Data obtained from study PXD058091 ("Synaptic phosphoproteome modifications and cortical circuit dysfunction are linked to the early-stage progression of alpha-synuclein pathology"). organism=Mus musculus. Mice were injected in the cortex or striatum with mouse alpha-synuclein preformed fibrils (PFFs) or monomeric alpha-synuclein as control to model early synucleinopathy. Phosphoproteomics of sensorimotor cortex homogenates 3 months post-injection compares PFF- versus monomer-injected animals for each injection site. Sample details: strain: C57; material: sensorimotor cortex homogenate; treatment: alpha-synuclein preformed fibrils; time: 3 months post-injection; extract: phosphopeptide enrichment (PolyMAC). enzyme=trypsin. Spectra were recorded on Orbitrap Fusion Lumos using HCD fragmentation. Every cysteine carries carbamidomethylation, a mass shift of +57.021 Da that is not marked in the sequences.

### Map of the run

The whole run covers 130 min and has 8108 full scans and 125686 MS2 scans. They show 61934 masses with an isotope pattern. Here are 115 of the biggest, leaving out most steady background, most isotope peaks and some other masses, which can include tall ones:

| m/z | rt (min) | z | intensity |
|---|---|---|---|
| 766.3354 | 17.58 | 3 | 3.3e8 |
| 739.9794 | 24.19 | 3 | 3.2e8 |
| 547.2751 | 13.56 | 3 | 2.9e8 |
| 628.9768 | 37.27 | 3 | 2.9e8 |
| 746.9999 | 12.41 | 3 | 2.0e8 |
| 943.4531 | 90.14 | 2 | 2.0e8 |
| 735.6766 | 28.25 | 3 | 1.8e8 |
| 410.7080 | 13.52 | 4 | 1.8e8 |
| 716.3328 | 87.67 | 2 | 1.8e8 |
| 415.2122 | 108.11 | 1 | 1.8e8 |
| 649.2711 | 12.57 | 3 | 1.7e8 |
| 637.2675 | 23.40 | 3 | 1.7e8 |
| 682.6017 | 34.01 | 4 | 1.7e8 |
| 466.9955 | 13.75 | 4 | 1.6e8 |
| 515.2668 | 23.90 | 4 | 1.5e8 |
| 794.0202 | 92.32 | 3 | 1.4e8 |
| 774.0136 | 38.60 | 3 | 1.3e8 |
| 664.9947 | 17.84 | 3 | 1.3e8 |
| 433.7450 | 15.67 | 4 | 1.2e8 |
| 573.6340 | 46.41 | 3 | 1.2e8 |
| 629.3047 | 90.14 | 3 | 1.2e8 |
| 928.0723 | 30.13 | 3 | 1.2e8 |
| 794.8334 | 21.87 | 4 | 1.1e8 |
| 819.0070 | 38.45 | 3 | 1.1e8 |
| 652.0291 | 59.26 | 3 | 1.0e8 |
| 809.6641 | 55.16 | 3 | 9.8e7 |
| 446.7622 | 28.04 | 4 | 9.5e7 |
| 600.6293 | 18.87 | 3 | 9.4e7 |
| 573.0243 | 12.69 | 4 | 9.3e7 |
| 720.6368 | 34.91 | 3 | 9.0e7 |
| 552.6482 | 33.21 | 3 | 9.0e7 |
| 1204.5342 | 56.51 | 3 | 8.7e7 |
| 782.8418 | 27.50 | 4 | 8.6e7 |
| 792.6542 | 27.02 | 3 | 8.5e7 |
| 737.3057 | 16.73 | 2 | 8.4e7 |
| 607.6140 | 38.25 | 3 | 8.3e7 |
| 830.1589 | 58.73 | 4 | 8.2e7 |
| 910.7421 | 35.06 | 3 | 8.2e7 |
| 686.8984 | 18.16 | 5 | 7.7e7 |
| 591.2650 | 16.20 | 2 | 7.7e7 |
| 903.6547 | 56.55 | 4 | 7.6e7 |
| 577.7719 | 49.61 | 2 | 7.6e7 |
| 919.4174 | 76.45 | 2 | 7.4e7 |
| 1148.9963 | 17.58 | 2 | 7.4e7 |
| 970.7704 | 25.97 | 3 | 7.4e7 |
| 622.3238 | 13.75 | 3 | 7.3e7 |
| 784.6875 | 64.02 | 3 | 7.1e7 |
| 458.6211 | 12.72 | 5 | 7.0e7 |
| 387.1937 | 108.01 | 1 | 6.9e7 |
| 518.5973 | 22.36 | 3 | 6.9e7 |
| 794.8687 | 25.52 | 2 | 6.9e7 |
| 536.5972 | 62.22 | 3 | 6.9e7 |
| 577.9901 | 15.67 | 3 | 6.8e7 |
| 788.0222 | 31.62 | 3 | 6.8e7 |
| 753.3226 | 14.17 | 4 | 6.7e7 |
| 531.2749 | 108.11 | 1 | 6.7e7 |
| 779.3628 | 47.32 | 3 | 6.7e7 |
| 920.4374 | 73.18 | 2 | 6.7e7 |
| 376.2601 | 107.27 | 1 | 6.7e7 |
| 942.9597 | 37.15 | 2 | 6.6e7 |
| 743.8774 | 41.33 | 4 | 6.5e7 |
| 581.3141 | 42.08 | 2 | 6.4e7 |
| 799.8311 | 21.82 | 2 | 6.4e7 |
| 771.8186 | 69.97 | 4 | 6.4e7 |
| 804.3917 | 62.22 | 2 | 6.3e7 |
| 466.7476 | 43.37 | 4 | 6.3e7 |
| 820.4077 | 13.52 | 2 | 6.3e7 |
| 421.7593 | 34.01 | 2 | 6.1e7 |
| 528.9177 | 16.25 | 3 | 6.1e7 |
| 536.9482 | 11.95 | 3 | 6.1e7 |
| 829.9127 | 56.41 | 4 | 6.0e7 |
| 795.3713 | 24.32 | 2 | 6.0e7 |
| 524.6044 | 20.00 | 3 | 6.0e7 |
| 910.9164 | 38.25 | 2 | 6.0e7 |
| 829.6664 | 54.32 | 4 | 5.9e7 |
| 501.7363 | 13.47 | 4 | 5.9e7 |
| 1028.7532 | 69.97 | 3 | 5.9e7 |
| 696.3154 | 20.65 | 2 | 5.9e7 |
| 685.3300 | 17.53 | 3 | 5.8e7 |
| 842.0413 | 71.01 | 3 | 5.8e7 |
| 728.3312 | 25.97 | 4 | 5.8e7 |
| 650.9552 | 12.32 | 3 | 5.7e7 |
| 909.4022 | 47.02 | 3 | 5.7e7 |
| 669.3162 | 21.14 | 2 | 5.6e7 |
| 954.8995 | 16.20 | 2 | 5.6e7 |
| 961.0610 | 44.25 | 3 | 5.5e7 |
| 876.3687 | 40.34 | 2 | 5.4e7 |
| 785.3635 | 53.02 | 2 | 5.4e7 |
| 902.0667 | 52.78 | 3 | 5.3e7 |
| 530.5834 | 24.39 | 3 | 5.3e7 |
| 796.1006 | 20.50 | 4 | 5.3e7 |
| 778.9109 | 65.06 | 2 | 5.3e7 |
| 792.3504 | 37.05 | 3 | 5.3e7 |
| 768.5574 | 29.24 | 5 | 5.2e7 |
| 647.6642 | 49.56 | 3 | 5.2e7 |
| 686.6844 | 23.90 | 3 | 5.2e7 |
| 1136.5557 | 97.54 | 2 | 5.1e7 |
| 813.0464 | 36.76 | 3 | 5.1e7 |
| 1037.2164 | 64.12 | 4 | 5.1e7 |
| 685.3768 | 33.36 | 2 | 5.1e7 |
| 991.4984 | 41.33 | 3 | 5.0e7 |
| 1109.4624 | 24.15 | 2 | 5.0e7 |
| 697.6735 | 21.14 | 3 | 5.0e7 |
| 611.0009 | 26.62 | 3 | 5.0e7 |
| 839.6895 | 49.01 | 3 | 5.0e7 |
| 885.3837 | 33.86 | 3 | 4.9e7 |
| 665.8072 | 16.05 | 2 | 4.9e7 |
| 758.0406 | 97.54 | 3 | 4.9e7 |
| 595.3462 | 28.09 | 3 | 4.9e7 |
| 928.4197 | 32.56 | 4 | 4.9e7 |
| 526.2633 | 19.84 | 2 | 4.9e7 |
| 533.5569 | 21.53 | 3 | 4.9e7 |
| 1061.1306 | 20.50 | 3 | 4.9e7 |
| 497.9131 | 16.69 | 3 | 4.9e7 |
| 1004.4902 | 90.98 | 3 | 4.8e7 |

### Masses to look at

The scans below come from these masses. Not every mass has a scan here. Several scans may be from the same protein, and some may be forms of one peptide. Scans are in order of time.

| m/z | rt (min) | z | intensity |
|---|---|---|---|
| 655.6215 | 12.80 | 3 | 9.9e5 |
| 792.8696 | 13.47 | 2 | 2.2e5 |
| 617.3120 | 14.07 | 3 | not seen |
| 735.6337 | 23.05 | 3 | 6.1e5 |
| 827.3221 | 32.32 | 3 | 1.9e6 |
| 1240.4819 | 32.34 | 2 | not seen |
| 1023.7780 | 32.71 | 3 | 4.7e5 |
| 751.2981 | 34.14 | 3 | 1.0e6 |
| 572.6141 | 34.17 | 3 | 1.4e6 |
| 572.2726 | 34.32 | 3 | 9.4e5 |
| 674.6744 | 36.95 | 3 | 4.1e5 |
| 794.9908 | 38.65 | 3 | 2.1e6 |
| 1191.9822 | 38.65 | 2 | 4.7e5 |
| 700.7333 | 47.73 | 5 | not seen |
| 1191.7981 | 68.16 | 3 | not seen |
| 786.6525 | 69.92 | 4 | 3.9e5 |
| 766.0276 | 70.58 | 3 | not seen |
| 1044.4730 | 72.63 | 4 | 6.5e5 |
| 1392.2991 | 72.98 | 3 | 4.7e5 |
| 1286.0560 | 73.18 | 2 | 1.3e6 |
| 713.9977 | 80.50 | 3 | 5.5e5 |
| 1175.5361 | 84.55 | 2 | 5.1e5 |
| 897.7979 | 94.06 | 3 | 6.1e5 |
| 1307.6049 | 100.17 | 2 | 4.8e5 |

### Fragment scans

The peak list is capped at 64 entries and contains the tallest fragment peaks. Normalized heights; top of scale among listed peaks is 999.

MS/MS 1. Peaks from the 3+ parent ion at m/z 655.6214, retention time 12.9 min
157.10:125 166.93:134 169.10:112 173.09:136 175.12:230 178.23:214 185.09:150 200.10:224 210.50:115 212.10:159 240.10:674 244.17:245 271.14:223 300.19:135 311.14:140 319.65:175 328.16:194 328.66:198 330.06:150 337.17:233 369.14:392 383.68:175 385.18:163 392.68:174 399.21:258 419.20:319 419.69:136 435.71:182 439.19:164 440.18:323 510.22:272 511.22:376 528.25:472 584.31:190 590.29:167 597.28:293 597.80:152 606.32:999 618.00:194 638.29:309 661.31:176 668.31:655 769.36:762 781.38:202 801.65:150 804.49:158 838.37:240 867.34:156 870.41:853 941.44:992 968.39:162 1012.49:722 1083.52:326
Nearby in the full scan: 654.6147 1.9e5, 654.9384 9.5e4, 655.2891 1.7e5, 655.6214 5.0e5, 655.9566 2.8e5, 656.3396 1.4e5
Peptide: QQEAAQQAAATTAS(+79.97)EHSR
Reliability: confident
Peak assignments:
| m/z | ion |
|---|---|
| 173.09 | int. AT |
| 175.12 | y1 |
| 200.10 | int. AQ |
| 240.10 | b2-NH3 |
| 271.14 | int. AAQ |
| 328.16 | int. AQQ |
| 369.14 | b3-NH3 |
| 385.18 | y7-H3PO4^2 |
| 399.21 | y3 |
| 435.71 | y8-H3PO4^2 |
| 439.19 | b4-H2O |
| 440.18 | b4-NH3 |
| 510.22 | b5-H2O |
| 511.22 | b5-NH3 |
| 528.25 | b5 |
| 597.28 | y5-H3PO4 |
| 638.29 | b6-H2O |
| 668.31 | y6-H3PO4 |
| 769.36 | y7-H3PO4 |
| 838.37 | b8-NH3 |
| 867.34 | y7 |
| 870.41 | y8-H3PO4 |
| 941.44 | y9-H3PO4 |
| 968.39 | y8 |
| 1012.49 | y10-H3PO4 |
| 1083.52 | y11-H3PO4 |

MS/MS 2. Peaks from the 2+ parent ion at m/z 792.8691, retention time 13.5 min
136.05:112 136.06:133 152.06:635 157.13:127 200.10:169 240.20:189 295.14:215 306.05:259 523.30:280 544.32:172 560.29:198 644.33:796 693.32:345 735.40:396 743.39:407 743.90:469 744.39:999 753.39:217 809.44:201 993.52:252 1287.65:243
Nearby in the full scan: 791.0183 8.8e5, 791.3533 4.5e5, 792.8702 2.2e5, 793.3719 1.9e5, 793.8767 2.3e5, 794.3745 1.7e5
Peptide: AQPAGS(+79.97)PSHQIQQR
Reliability: probable
Peak assignments:
| m/z | ion |
|---|---|
| 200.10 | b2 |
| 544.32 | y4 |
| 560.29 | y10-H3PO4^2 |
| 644.33 | y12-H3PO4^2 |
| 693.32 | y12^2 |
| 809.44 | y6 |
| 993.52 | y8 |
| 1287.65 | y12-H3PO4 |

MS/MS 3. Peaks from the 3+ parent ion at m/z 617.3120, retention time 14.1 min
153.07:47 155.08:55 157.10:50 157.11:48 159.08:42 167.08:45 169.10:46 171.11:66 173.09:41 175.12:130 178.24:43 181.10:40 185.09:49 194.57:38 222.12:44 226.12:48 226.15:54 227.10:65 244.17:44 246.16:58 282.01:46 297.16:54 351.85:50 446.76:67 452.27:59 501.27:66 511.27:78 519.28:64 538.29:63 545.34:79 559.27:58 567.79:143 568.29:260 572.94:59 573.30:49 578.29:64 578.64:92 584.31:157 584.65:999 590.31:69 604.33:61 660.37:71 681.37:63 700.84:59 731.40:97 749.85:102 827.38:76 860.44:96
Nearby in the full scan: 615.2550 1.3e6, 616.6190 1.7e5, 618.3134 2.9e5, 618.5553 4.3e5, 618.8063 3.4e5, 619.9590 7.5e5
Peptide: RPS(+79.97)PKESKEADVATVR
Reliability: probable
Peak assignments:
| m/z | ion |
|---|---|
| 157.11 | y1-H2O |
| 175.12 | y1 |
| 446.76 | b8-H3PO4^2 |
| 511.27 | b9-H3PO4^2 |
| 538.29 | y10^2 |
| 545.34 | y5 |
| 584.65 | p-H3PO4^3 |
| 660.37 | y6 |
| 731.40 | y7 |
| 860.44 | y8 |

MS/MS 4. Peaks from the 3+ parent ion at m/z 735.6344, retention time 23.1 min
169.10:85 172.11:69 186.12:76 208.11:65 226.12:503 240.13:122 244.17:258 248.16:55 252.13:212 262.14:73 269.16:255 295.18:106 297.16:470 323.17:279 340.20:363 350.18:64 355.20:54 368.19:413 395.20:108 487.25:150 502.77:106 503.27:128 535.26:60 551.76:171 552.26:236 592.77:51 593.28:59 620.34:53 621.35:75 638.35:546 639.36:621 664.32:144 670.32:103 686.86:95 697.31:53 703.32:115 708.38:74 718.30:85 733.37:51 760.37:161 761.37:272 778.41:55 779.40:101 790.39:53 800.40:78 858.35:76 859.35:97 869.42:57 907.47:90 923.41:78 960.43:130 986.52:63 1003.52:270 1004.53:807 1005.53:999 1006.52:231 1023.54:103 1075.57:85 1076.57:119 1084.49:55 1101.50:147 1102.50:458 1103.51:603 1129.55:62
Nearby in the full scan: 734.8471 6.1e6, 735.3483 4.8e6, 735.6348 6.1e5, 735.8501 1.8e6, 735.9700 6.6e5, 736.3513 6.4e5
Peptide: SPRPQSFCHSS(+79.97)SIS(+79.97)PQDK
Reliability: unlikely
Lower-ranked matches: SPRPQSFCHSSS(+79.97)IS(+79.97)PQDK [unlikely]; SPRPQSFCHS(+79.97)SSIS(+79.97)PQDK [unlikely]; SPRPQSFCHSS(+79.97)S(+79.97)ISPQDK [unlikely]
Localization is not certain.
Peak assignments (best match):
| m/z | ion |
|---|---|
| 262.14 | y2 |
| 487.25 | y4 |
| 592.77 | b10^2 |
| 593.28 | b10^2 isotope |
| 800.40 | b7 |
| 960.43 | b8 |

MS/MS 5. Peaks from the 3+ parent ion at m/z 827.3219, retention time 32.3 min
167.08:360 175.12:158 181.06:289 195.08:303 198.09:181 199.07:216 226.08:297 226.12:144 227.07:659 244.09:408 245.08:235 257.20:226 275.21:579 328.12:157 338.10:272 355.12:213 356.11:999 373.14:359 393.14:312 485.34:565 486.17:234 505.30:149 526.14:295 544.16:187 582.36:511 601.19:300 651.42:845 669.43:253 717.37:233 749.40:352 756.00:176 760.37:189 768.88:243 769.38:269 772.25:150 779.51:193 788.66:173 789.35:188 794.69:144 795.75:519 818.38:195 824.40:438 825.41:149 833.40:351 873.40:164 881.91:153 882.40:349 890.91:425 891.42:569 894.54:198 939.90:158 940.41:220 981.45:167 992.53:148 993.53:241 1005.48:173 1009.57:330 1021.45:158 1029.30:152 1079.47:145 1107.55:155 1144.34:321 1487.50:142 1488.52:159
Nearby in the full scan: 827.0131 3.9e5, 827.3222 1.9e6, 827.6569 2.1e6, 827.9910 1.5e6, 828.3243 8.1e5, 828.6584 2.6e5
Peptide: QDEMDES(+79.97)DDDLDDKPS(+79.97)PIKK
Reliability: confident
Peak assignments:
| m/z | ion |
|---|---|
| 226.08 | b2-H2O |
| 227.07 | b2-NH3 |
| 244.09 | b2 |
| 245.08 | int. DE |
| 257.20 | y2-H2O |
| 275.21 | y2 |
| 355.12 | b3-H2O |
| 356.11 | b3-NH3 |
| 373.14 | b3 |
| 485.34 | y4 |
| 486.17 | b4-H2O |
| 601.19 | b5-H2O |
| 651.42 | y6-H3PO4 |
| 749.40 | y6 |
| 779.51 | y7-H3PO4 |
| 894.54 | y8-H3PO4 |
| 939.90 | y16-H3PO4^2 |
| 940.41 | y16-H3PO4^2 isotope |
| 1009.57 | y9-H3PO4 |
| 1107.55 | y9 |

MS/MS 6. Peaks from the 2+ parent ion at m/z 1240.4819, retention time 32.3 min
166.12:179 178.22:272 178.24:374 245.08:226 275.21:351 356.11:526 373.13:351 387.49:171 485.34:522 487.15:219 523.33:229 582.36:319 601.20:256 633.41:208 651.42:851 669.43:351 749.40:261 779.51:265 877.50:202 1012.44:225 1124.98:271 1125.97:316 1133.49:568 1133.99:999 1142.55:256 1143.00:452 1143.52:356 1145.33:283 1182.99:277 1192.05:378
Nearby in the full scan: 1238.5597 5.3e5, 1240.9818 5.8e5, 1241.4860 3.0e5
Same neutral mass as scan 5, at another charge and at about the same time. The peaks in common include scan 5's b3, y2, y4 and y6.
Peptide: QDEMDES(+79.97)DDDLDDKPS(+79.97)PIKK
Reliability: probable
Peak assignments:
| m/z | ion |
|---|---|
| 275.21 | y2 |
| 356.11 | b3-NH3 |
| 373.13 | b3 |
| 485.34 | y4 |
| 487.15 | b4-NH3 |
| 601.20 | b5-H2O |
| 651.42 | y6-H3PO4 |
| 749.40 | y6 |
| 779.51 | y7-H3PO4 |
| 877.50 | y7 |

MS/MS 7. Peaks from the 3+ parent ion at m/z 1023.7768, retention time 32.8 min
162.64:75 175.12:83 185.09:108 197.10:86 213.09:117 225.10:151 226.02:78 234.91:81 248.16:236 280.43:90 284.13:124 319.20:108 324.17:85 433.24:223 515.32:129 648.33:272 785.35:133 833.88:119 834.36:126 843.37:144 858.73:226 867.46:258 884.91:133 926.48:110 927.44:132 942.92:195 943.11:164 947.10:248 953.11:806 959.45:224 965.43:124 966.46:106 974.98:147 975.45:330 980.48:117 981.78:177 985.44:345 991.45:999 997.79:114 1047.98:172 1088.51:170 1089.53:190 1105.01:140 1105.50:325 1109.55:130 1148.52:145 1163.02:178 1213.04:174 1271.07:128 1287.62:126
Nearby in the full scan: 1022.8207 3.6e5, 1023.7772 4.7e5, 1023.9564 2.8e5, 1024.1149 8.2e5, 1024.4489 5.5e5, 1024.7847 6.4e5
Peptide: DPADAS(+79.97)GTRWASSREDAGAPVEDSQGQTK
Reliability: possible
Lower-ranked matches: DPADASGTRWAS(+79.97)SREDAGAPVEDSQGQTK [unlikely]; DPADASGTRWASS(+79.97)REDAGAPVEDSQGQTK [unlikely]; DPADASGT(+79.97)RWASSREDAGAPVEDSQGQTK [unlikely]
Localization is not certain.
Peak assignments (best match):
| m/z | ion |
|---|---|
| 185.09 | a2 |
| 213.09 | b2 |
| 248.16 | y2 |
| 284.13 | b3 |
| 433.24 | y4 |
| 648.33 | y6 |
| 785.35 | b15-H3PO4^2 |
| 991.45 | y9 |
| 1088.51 | y10 |
| 1105.01 | b22-H3PO4^2 |
| 1105.50 | b22-H3PO4^2 isotope |
| 1287.62 | y13 |

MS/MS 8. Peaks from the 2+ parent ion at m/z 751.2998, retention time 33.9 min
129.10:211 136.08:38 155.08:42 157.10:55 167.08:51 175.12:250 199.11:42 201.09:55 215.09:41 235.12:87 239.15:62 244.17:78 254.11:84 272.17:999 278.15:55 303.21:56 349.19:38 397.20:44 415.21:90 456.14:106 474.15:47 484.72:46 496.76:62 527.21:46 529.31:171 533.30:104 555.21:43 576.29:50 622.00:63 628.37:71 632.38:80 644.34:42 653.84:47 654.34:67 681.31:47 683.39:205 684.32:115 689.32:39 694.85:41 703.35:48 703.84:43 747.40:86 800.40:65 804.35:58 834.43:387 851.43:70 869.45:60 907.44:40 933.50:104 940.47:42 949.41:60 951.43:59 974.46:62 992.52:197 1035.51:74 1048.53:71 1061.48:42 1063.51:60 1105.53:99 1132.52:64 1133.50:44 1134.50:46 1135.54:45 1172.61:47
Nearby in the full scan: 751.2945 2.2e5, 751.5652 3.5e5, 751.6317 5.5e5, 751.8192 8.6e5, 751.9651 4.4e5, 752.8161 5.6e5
Peptide: no peptide assigned

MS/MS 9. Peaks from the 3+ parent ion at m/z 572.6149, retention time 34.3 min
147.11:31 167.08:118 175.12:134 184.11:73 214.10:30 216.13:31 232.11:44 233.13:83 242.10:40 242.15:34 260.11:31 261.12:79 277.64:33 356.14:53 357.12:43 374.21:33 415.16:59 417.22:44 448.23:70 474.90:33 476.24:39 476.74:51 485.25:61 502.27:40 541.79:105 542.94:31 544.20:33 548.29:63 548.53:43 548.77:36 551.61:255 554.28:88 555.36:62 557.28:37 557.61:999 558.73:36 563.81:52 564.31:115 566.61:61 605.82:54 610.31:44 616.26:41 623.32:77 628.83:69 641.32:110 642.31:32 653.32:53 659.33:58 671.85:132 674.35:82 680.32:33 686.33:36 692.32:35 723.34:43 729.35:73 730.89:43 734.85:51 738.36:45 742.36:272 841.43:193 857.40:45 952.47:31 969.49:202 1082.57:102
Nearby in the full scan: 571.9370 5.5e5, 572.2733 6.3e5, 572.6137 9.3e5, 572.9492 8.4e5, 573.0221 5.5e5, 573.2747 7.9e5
Peptide: QMNPYIQVTSHQNR
Reliability: confident
Peak assignments:
| m/z | ion |
|---|---|
| 175.12 | y1 |
| 232.11 | a2 |
| 242.10 | b2-H2O |
| 260.11 | b2 |
| 277.64 | y4^2 |
| 356.14 | b3-H2O |
| 357.12 | b3-NH3 |
| 374.21 | int. PYI |
| 417.22 | y3 |
| 448.23 | y11^3 |
| 476.24 | y8-H2O^2 |
| 476.74 | y8-NH3^2 |
| 485.25 | y8^2 |
| 502.27 | int. PYIQ |
| 541.79 | y9^2 |
| 554.28 | y4 |
| 566.61 | p-H2O^3 |
| 616.26 | b5-H2O |
| 623.32 | y10^2 |
| 641.32 | y5 |
| 671.85 | y11^2 |
| 742.36 | y6 |
| 841.43 | y7 |
| 857.40 | b7-H2O |
| 969.49 | y8 |
| 1082.57 | y9 |

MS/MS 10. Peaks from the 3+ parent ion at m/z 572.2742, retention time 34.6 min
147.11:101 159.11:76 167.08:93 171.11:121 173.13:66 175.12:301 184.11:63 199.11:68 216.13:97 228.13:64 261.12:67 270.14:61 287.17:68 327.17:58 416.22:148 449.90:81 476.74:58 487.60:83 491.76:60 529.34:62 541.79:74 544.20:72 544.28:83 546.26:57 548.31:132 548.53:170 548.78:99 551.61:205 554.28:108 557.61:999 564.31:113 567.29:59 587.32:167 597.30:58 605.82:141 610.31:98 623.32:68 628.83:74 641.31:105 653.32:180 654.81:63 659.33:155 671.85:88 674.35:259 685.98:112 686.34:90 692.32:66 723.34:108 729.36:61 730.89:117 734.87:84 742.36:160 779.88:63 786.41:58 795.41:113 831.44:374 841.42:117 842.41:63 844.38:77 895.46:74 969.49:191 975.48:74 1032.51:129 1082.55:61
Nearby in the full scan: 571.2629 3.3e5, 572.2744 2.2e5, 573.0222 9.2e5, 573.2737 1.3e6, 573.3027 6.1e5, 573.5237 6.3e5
Against scan 9, this peptide measures about 1.02 Da lighter. Shared peaks include scan 9's y4, y5, y6, y7, y8, y9^2, y10^2 and y11^2.
Peptide: (-17.03)-QM(+15.99)NPYIQVTSHQNR
Reliability: confident
Peak assignments:
| m/z | ion |
|---|---|
| 175.12 | y1 |
| 476.74 | y8-NH3^2 |
| 541.79 | y9^2 |
| 554.28 | y4 |
| 623.32 | y10^2 |
| 641.31 | y5 |
| 671.85 | y11^2 |
| 742.36 | y6 |
| 841.42 | y7 |
| 969.49 | y8 |

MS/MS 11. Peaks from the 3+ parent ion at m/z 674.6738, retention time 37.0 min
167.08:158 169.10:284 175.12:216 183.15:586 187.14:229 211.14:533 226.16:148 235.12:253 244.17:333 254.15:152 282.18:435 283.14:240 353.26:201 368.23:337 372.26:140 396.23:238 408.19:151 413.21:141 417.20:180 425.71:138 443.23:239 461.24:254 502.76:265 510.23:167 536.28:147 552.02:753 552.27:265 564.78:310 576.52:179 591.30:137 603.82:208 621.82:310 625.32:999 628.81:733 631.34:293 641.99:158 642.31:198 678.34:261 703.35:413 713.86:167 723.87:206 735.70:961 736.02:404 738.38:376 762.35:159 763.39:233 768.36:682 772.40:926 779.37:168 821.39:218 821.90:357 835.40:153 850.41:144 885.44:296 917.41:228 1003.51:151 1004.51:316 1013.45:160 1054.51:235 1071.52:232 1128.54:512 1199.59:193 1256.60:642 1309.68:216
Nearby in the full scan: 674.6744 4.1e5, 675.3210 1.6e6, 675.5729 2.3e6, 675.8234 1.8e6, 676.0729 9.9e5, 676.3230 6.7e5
Peptide: APLVPHSGS(+79.97)IEKAEIHEK
Reliability: possible
Lower-ranked matches: APLVPHS(+79.97)GSIEKAEIHEK [unlikely]
Localization is not certain.
Peak assignments (best match):
| m/z | ion |
|---|---|
| 169.10 | b2 |
| 282.18 | b3 |
| 413.21 | y3 |
| 723.87 | y13-H3PO4^2 |
| 772.40 | y14-H3PO4^2 |
| 821.39 | y14^2 |
| 1309.68 | y12-H3PO4 |

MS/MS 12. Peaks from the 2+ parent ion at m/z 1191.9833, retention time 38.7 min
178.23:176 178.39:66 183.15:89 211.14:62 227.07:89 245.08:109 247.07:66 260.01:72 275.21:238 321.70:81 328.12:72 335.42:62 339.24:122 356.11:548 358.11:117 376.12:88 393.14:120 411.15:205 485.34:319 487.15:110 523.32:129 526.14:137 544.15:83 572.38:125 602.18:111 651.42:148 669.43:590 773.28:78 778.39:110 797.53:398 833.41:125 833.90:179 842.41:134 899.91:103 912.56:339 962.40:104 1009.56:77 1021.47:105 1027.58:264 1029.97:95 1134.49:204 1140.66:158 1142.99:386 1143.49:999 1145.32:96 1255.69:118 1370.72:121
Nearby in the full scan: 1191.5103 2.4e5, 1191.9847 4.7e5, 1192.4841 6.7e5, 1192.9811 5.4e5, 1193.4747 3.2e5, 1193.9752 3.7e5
Peptide: (-17.03)-QDEMDES(+79.97)DDDLDDKPSPIKK
Reliability: confident
Peak assignments:
| m/z | ion |
|---|---|
| 183.15 | int. PI-CO |
| 211.14 | int. PI |
| 227.07 | b2 |
| 245.08 | int. DE |
| 247.07 | int. MD |
| 275.21 | y2 |
| 339.24 | int. PIK |
| 356.11 | b3 |
| 358.11 | int. DEM-H2O |
| 376.12 | int. DEM |
| 485.34 | y4 |
| 487.15 | b4 |
| 523.32 | int. PSPIK |
| 572.38 | y5 |
| 602.18 | b5 |
| 651.42 | y6-H2O |
| 669.43 | y6 |
| 797.53 | y7 |
| 842.41 | y15-H3PO4^2 |
| 912.56 | y8 |
| 1027.58 | y9 |
| 1029.97 | y18-H3PO4^2 |
| 1140.66 | y10 |
| 1142.99 | p-H3PO4^2 |
| 1143.49 | p-H3PO4^2 isotope |
| 1145.32 | b10-H3PO4 |
| 1255.69 | y11 |
| 1370.72 | y12 |

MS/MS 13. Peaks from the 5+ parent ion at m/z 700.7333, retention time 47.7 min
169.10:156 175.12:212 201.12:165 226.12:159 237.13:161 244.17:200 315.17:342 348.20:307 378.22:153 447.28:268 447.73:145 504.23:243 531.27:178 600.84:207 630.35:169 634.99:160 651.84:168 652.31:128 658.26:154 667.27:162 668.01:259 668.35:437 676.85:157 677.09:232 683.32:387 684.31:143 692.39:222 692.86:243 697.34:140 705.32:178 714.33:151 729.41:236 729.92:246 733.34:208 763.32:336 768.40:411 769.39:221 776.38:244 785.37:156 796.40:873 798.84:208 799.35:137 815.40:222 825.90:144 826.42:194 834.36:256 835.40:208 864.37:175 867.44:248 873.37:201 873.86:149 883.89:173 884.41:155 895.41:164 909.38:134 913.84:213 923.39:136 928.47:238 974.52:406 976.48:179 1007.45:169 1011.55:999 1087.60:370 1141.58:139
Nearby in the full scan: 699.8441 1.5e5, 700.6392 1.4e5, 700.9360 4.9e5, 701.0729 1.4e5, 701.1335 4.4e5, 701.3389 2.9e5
Peptide: RPGNEELPPAAATGATSLVAAPHSSSSS(+79.97)PSKDSSR
Reliability: unlikely
Lower-ranked matches: RPGNEELPPAAATGATSLVAAPHSSSSSPS(+79.97)KDSSR [unlikely]; RPGNEELPPAAATGATSLVAAPHSSSSSPSKDSS(+79.97)R [unlikely]; RPGNEELPPAAATGATSLVAAPHSSSSSPSKDS(+79.97)SR [unlikely]
Localization is not certain.
Peak assignments (best match):
| m/z | ion |
|---|---|
| 175.12 | y1 |
| 237.13 | b2-NH3 |
| 315.17 | int. AAAT |
| 531.27 | b10^2 |
| 683.32 | b6 |
| 697.34 | p-NH3^5 |
| 714.33 | y14-H3PO4^2 |
| 763.32 | y14^2 |
| 768.40 | a7 |
| 776.38 | y7 |
| 785.37 | y16-H3PO4^2 |
| 796.40 | b7 |
| 798.84 | y15^2 |
| 834.36 | y16^2 |
| 867.44 | b18^2 |
| 883.89 | y17^2 |

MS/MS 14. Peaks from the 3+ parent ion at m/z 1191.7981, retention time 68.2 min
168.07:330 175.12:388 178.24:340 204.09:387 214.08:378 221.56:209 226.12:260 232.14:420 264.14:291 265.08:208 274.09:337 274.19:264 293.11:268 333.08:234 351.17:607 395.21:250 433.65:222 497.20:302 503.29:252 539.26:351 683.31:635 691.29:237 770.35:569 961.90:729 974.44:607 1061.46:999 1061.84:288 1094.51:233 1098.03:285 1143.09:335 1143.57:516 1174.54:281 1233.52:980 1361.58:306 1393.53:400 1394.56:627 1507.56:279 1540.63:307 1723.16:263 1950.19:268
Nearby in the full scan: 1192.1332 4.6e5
Peptide: SSGFYEDPSSTGGPDS(+79.97)PPSTFCGDSGFSGSGSYGR
Reliability: unlikely
Lower-ranked matches: SSGFYEDPS(+79.97)STGGPDSPPSTFCGDSGFSGSGSYGR [unlikely]; SS(+79.97)GFYEDPSSTGGPDSPPSTFCGDSGFSGSGSYGR [unlikely]; S(+79.97)SGFYEDPSSTGGPDSPPSTFCGDSGFSGSGSYGR [unlikely]
Localization is not certain.
Peak assignments (best match):
| m/z | ion |
|---|---|
| 175.12 | y1 |
| 214.08 | b3-H2O |
| 232.14 | y2 |
| 293.11 | int. YE |
| 333.08 | int. CGD |
| 395.21 | y3 |
| 497.20 | int. GFYE |
| 539.26 | y5 |
| 683.31 | y7 |
| 770.35 | y8 |
| 961.90 | y19^2 |
| 974.44 | y10 |
| 1061.46 | y11 |
| 1233.52 | y13 |
| 1393.53 | y14 |
| 1394.56 | y28^2 |
| 1507.56 | y30-H2O^2 |
| 1540.63 | y15 |

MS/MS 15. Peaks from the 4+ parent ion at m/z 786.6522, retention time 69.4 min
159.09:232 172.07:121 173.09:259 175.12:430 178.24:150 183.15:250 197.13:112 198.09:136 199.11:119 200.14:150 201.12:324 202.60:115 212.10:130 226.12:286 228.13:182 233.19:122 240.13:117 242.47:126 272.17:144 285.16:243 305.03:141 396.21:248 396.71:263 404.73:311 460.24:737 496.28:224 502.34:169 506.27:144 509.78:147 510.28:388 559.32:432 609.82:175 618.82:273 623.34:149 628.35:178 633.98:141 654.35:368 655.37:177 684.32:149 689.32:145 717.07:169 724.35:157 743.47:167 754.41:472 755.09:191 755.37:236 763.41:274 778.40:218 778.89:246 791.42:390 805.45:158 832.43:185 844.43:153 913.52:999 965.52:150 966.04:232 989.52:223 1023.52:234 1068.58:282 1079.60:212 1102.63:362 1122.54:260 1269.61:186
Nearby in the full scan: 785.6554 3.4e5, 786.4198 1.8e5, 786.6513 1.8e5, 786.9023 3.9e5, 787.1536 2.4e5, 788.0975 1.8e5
Peptide: RAEPSLHQVVLQPSRLS(+79.97)PLTQS(+79.97)PLSSR
Reliability: possible
Lower-ranked matches: RAEPSLHQVVLQPS(+79.97)RLSPLTQS(+79.97)PLSSR [unlikely]; RAEPSLHQVVLQPSRLSPLT(+79.97)QS(+79.97)PLSSR [unlikely]
Localization is not certain.
Peak assignments (best match):
| m/z | ion |
|---|---|
| 175.12 | y1 |
| 396.21 | b7^2 |
| 460.24 | b8^2 |
| 509.78 | b9^2 |
| 559.32 | y5 |
| 628.35 | y6-H3PO4 |
| 654.35 | b6 |
| 763.41 | b14-NH3^2 |
| 791.42 | b7 |
| 844.43 | y15-H3PO4^2 |

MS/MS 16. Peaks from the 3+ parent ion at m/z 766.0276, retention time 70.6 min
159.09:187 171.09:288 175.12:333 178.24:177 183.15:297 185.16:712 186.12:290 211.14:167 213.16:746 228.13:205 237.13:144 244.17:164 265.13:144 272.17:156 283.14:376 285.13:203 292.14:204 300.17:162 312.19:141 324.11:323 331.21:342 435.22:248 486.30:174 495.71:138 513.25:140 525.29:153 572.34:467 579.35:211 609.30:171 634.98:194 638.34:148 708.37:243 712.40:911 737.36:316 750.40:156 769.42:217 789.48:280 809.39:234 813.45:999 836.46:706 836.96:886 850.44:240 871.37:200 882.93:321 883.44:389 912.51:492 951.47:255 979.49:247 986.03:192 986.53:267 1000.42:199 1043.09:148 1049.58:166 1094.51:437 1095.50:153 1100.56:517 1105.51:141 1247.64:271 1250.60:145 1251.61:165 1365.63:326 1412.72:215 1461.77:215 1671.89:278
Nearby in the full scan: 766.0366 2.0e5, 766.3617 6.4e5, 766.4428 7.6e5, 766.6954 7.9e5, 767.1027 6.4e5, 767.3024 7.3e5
Peptide: RS(+79.97)PPKWVDGVDEIQYDVGR
Reliability: probable
Peak assignments:
| m/z | ion |
|---|---|
| 159.09 | imm(W) |
| 175.12 | y1 |
| 324.11 | b2 |
| 331.21 | y3 |
| 609.30 | y5 |
| 737.36 | y6 |
| 850.44 | y7 |
| 979.49 | y8 |
| 1094.51 | y9 |
| 1250.60 | y11 |
| 1251.61 | y11 isotope |
| 1365.63 | y12 |
| 1461.77 | b13-H3PO4 |

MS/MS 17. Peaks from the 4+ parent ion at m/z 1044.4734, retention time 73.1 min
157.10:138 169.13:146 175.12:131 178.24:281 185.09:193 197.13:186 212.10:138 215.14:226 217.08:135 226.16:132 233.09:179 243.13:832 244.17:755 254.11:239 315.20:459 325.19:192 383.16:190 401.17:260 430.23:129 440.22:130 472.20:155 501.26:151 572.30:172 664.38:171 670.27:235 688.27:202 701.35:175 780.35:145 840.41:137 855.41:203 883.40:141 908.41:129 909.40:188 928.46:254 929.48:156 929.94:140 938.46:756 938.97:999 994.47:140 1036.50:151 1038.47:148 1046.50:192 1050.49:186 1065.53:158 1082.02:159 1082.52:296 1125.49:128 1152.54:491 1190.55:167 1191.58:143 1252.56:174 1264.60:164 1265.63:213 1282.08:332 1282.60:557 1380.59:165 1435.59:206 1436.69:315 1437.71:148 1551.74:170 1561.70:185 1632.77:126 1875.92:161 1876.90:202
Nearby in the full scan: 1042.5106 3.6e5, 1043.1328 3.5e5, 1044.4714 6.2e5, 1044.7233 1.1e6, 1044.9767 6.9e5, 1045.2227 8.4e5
Peptide: IELPNS(+79.97)TSTEVEMTPSSEASEPVQN(+0.98)GNLSHNIEAADAPK
Reliability: likely
Lower-ranked matches: IELPNS(+79.97)TSTEVEMTPSSEASEPVQNGN(+0.98)LSHNIEAADAPK [unlikely]
Peak assignments (best match):
| m/z | ion |
|---|---|
| 157.10 | int. PS-CO |
| 169.13 | int. PV-CO |
| 185.09 | int. PS |
| 197.13 | int. PV |
| 212.10 | int. PN |
| 215.14 | a2 |
| 217.08 | int. SE |
| 226.16 | y2-H2O |
| 233.09 | int. MT |
| 243.13 | b2 |
| 244.17 | y2 |
| 315.20 | y3 |
| 325.19 | int. LPN |
| 401.17 | int. PSSE |
| 430.23 | y4 |
| 440.22 | int. PVQN(+0.98) |
| 472.20 | int. PSSEA |
| 501.26 | y5 |
| 572.30 | y6 |
| 701.35 | y7 |
| 840.41 | y16^2 |
| 928.46 | y9 |
| 929.94 | y18-NH3^2 |
| 938.46 | y18^2 |
| 938.97 | y18^2 isotope |
| 994.47 | y19-NH3^2 |
| 1046.50 | y20^2 |
| 1065.53 | y10 |
| 1082.02 | y21^2 |
| 1082.52 | y21^2 isotope |
| 1265.63 | y12 |
| 1282.08 | y25^2 |
| 1282.60 | b12-H3PO4 |
| 1380.59 | b12 |
| 1436.69 | y14 |
| 1551.74 | y15 |
| 1875.92 | y18 |

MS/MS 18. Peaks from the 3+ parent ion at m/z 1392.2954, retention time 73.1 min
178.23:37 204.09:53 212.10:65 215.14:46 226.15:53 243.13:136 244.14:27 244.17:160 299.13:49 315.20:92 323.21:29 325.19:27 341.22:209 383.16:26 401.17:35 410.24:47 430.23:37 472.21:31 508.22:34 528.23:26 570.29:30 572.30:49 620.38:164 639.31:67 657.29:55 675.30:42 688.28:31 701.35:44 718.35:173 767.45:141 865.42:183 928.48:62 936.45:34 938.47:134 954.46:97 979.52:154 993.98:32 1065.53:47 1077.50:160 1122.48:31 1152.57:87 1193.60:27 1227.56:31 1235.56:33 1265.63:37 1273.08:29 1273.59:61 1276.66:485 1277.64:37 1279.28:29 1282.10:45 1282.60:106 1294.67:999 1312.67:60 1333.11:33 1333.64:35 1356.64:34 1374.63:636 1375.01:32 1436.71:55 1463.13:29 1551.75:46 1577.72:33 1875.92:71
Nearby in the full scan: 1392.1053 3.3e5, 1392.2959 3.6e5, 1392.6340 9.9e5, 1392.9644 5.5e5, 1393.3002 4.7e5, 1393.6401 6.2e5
Peptide: IELPNSTSTEVEMTPS(+79.97)SEASEPVQN(+0.98)GNLSHNIEAADAPK
Reliability: probable
Peak assignments:
| m/z | ion |
|---|---|
| 215.14 | a2 |
| 226.15 | y2-H2O |
| 243.13 | b2 |
| 244.17 | y2 |
| 299.13 | int. PNS |
| 315.20 | y3 |
| 325.19 | int. LPN |
| 430.23 | y4 |
| 572.30 | y6 |
| 701.35 | y7 |
| 928.48 | y9 |
| 938.47 | y18^2 |
| 993.98 | y19-H2O^2 |
| 1065.53 | y10 |
| 1152.57 | y11 |
| 1265.63 | y12 |
| 1273.08 | y25-H3PO4^2 |
| 1273.59 | y25-H3PO4^2 isotope |
| 1436.71 | y14 |
| 1551.75 | y15 |
| 1875.92 | y18 |

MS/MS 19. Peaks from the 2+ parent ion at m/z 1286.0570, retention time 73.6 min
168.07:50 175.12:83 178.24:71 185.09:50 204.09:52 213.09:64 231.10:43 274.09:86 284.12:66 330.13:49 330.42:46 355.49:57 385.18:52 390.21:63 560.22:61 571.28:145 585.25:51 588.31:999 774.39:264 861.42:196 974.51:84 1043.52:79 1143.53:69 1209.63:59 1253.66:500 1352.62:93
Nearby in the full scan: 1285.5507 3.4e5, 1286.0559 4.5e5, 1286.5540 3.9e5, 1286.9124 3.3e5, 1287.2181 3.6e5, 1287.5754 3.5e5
Peptide: ATETAEEEDDQPLS(+79.97)LSWPTNTR at M+1
Reliability: probable
Peak assignments:
| m/z | ion |
|---|---|
| 175.12 | y1 |
| 213.09 | int. TE-H2O |
| 231.10 | int. TE |
| 284.12 | b3-H2O |
| 330.13 | int. AEE |
| 390.21 | y3 |
| 571.28 | y5-NH3 |
| 585.25 | b6-H2O |
| 588.31 | y5 |
| 774.39 | y6 |
| 861.42 | y7 |
| 974.51 | y8 |
| 1043.52 | y9-H3PO4 |
| 1253.66 | y11-H3PO4 |

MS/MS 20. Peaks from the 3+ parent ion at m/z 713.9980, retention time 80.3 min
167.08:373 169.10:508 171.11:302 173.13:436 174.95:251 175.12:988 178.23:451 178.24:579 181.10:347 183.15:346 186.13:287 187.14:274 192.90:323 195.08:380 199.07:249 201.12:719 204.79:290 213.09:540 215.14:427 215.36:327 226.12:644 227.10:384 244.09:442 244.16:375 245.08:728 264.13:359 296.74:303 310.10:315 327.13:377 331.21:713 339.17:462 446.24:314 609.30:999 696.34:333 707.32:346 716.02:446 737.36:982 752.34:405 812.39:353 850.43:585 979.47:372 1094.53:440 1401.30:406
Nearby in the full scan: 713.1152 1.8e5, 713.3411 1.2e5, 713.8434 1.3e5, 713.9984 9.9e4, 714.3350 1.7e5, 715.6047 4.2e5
Against scan 16, this peptide measures about 156.09 Da lighter. Shared peaks include scan 16's y1, y3, y5, y6, y7 and y9.
Peptide: S(+79.97)PPKWVDGVDEIQYDVGR
Reliability: confident
Peak assignments:
| m/z | ion |
|---|---|
| 167.08 | b2-H3PO4 |
| 175.12 | y1 |
| 264.13 | b3-H3PO4 |
| 331.21 | y3 |
| 446.24 | y4 |
| 609.30 | y5 |
| 737.36 | y6 |
| 850.43 | y7 |
| 979.47 | y8 |
| 1094.53 | y9 |

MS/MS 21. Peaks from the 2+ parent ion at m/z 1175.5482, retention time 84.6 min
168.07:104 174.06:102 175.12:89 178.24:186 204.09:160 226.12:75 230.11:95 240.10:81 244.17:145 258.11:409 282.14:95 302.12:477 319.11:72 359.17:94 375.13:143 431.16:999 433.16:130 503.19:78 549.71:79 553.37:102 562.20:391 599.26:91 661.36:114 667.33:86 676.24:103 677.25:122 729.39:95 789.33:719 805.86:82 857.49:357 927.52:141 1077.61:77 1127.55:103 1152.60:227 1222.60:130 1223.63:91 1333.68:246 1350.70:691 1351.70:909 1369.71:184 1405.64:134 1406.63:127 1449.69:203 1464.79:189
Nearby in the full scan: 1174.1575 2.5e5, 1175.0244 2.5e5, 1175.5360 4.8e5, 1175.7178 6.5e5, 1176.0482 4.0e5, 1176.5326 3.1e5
Peptide: (+42.01)-MQEMNLLPTPES(+79.97)PVTRQEK
Reliability: probable
Peak assignments:
| m/z | ion |
|---|---|
| 174.06 | b1 |
| 230.11 | int. QE-CO |
| 240.10 | int. QE-H2O |
| 258.11 | int. QE |
| 302.12 | b2 |
| 359.17 | int. MNL |
| 375.13 | int. EMN |
| 431.16 | b3 |
| 503.19 | int. QEMN |
| 562.20 | b4 |
| 661.36 | y5 |
| 676.24 | b5 |
| 789.33 | b6 |
| 857.49 | y7 |
| 1152.60 | y10-H3PO4 |
| 1350.70 | y12-H3PO4 |
| 1351.70 | y12-H3PO4 isotope |

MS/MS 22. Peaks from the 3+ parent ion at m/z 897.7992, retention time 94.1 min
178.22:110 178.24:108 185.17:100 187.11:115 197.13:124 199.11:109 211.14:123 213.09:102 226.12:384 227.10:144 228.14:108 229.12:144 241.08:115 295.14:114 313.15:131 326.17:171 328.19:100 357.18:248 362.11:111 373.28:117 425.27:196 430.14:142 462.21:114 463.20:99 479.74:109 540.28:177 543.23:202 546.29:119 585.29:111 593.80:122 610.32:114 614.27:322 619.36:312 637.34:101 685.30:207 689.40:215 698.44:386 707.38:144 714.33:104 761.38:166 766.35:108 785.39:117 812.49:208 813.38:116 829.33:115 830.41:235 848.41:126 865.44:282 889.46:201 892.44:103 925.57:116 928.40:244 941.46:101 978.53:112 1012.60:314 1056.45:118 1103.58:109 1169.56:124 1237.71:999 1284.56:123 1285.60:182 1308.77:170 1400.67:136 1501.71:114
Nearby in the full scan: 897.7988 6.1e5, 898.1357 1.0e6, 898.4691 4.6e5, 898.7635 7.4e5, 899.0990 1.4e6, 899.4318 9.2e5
Peptide: QQGPS(+79.97)PPGVQLDVAPQSLNPEVLLK
Reliability: confident
Peak assignments:
| m/z | ion |
|---|---|
| 295.14 | int. PQS-H2O |
| 313.15 | int. PQS |
| 326.17 | int. PEV |
| 328.19 | int. LDV |
| 357.18 | int. QLD |
| 362.11 | int. PS(+79.97)P |
| 373.28 | y3 |
| 540.28 | int. PQSLN |
| 610.32 | int. PGVQLD |
| 619.36 | y11^2 |
| 698.44 | y6 |
| 812.49 | y7 |
| 829.33 | b8 |
| 830.41 | b9-H3PO4 |
| 925.57 | y8 |
| 928.40 | b9 |
| 1012.60 | y9 |
| 1056.45 | b10 |
| 1169.56 | b11 |
| 1237.71 | y11 |
| 1284.56 | b12 |
| 1308.77 | y12 |

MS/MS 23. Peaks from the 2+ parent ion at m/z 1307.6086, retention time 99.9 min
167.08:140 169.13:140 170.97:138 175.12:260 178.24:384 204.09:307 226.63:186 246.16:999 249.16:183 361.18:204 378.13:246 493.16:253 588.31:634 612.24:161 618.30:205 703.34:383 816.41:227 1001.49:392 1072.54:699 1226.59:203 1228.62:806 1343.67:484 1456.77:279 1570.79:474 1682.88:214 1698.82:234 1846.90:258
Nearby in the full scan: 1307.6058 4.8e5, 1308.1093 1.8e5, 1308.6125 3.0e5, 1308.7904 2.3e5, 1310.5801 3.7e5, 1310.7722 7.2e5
Peptide: IYDDDFFQNLDGVANALDNIDAR
Reliability: confident
Peak assignments:
| m/z | ion |
|---|---|
| 175.12 | y1 |
| 246.16 | y2 |
| 249.16 | a2 |
| 361.18 | y3 |
| 378.13 | int. DDF |
| 493.16 | int. DDDF |
| 588.31 | y5 |
| 703.34 | y6 |
| 816.41 | y7 |
| 1001.49 | y9 |
| 1072.54 | y10 |
| 1228.62 | y12 |
| 1343.67 | y13 |
| 1456.77 | y14 |
| 1570.79 | y15 |
| 1698.82 | y16 |

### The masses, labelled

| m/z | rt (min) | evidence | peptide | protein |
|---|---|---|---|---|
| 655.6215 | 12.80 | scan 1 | QQEAAQQAAATTAS(+79.97)EHSR | Scn1a |
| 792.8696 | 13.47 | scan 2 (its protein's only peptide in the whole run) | AQPAGS(+79.97)PSHQIQQR | Rbl2 (rests on one peptide) |
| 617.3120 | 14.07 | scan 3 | RPS(+79.97)PKESKEADVATVR | Chgb |
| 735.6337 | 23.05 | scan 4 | SPRPQSFCHSS(+79.97)SIS(+79.97)PQDK (only a guess) | Asap1, if the peptide is right |
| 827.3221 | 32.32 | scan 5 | QDEMDES(+79.97)DDDLDDKPS(+79.97)PIKK | Asap1 |
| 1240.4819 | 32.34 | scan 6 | QDEMDES(+79.97)DDDLDDKPS(+79.97)PIKK | Asap1 |
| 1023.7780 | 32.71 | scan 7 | DPADAS(+79.97)GTRWASSREDAGAPVEDSQGQTK (site uncertain) | Chgb |
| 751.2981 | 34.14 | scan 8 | unlabelled | - |
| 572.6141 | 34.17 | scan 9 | QMNPYIQVTSHQNR | Uba1 |
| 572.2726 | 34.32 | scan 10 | (-17.03)-QM(+15.99)NPYIQVTSHQNR | Uba1 |
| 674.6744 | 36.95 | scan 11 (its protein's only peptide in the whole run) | APLVPHSGS(+79.97)IEKAEIHEK (site uncertain) | Znf830 (rests on one peptide) |
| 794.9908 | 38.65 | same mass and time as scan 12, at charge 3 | (-17.03)-QDEMDES(+79.97)DDDLDDKPSPIKK | Asap1 |
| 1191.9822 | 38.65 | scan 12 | (-17.03)-QDEMDES(+79.97)DDDLDDKPSPIKK | Asap1 |
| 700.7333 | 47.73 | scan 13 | RPGNEELPPAAATGATSLVAAPHSSSSS(+79.97)PSKDSSR (only a guess) | Gapvd1, if the peptide is right |
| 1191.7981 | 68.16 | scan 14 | SSGFYEDPSSTGGPDS(+79.97)PPSTFCGDSGFSGSGSYGR (only a guess) | Dact3, if the peptide is right |
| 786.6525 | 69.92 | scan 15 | RAEPSLHQVVLQPSRLS(+79.97)PLTQS(+79.97)PLSSR (site uncertain) | Igsf9b |
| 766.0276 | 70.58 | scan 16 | RS(+79.97)PPKWVDGVDEIQYDVGR | Stx16 |
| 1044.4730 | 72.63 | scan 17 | IELPNS(+79.97)TSTEVEMTPSSEASEPVQN(+0.98)GNLSHNIEAADAPK (uncertain) | Slc24a2 |
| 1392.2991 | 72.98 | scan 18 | IELPNSTSTEVEMTPS(+79.97)SEASEPVQN(+0.98)GNLSHNIEAADAPK | Slc24a2 |
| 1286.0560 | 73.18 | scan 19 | ATETAEEEDDQPLS(+79.97)LSWPTNTR at M+1 | Slc24a2 |
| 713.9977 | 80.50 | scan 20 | S(+79.97)PPKWVDGVDEIQYDVGR | Stx16 |
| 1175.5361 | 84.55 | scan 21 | (+42.01)-MQEMNLLPTPES(+79.97)PVTRQEK | Psmc3 |
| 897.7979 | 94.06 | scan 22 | QQGPS(+79.97)PPGVQLDVAPQSLNPEVLLK | Bcl2l13 |
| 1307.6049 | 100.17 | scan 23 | IYDDDFFQNLDGVANALDNIDAR | Uba1 |

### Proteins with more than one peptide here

- Scans 3 and 7: 2 peptides of Secretogranin-1 (Chgb, P16014). These scans cover residues 88-116 and 312-327 of its 677 residues.
- Scans 9, 10 and 23: 2 peptides of Ubiquitin-like modifier-activating enzyme 1 (Uba1, Q02053). These scans cover residues 538-551 and 559-581 of its 1058 residues.
- Scans 16 and 20: 2 peptides of Syntaxin-16 (Stx16, Q8BVI5). These scans cover residues 73-91 of its 326 residues.
- Scans 17, 18 and 19: 2 peptides of Sodium/potassium/calcium exchanger 2 (Slc24a2, Q8BUN9). These scans cover residues 413-473 of its 666 residues.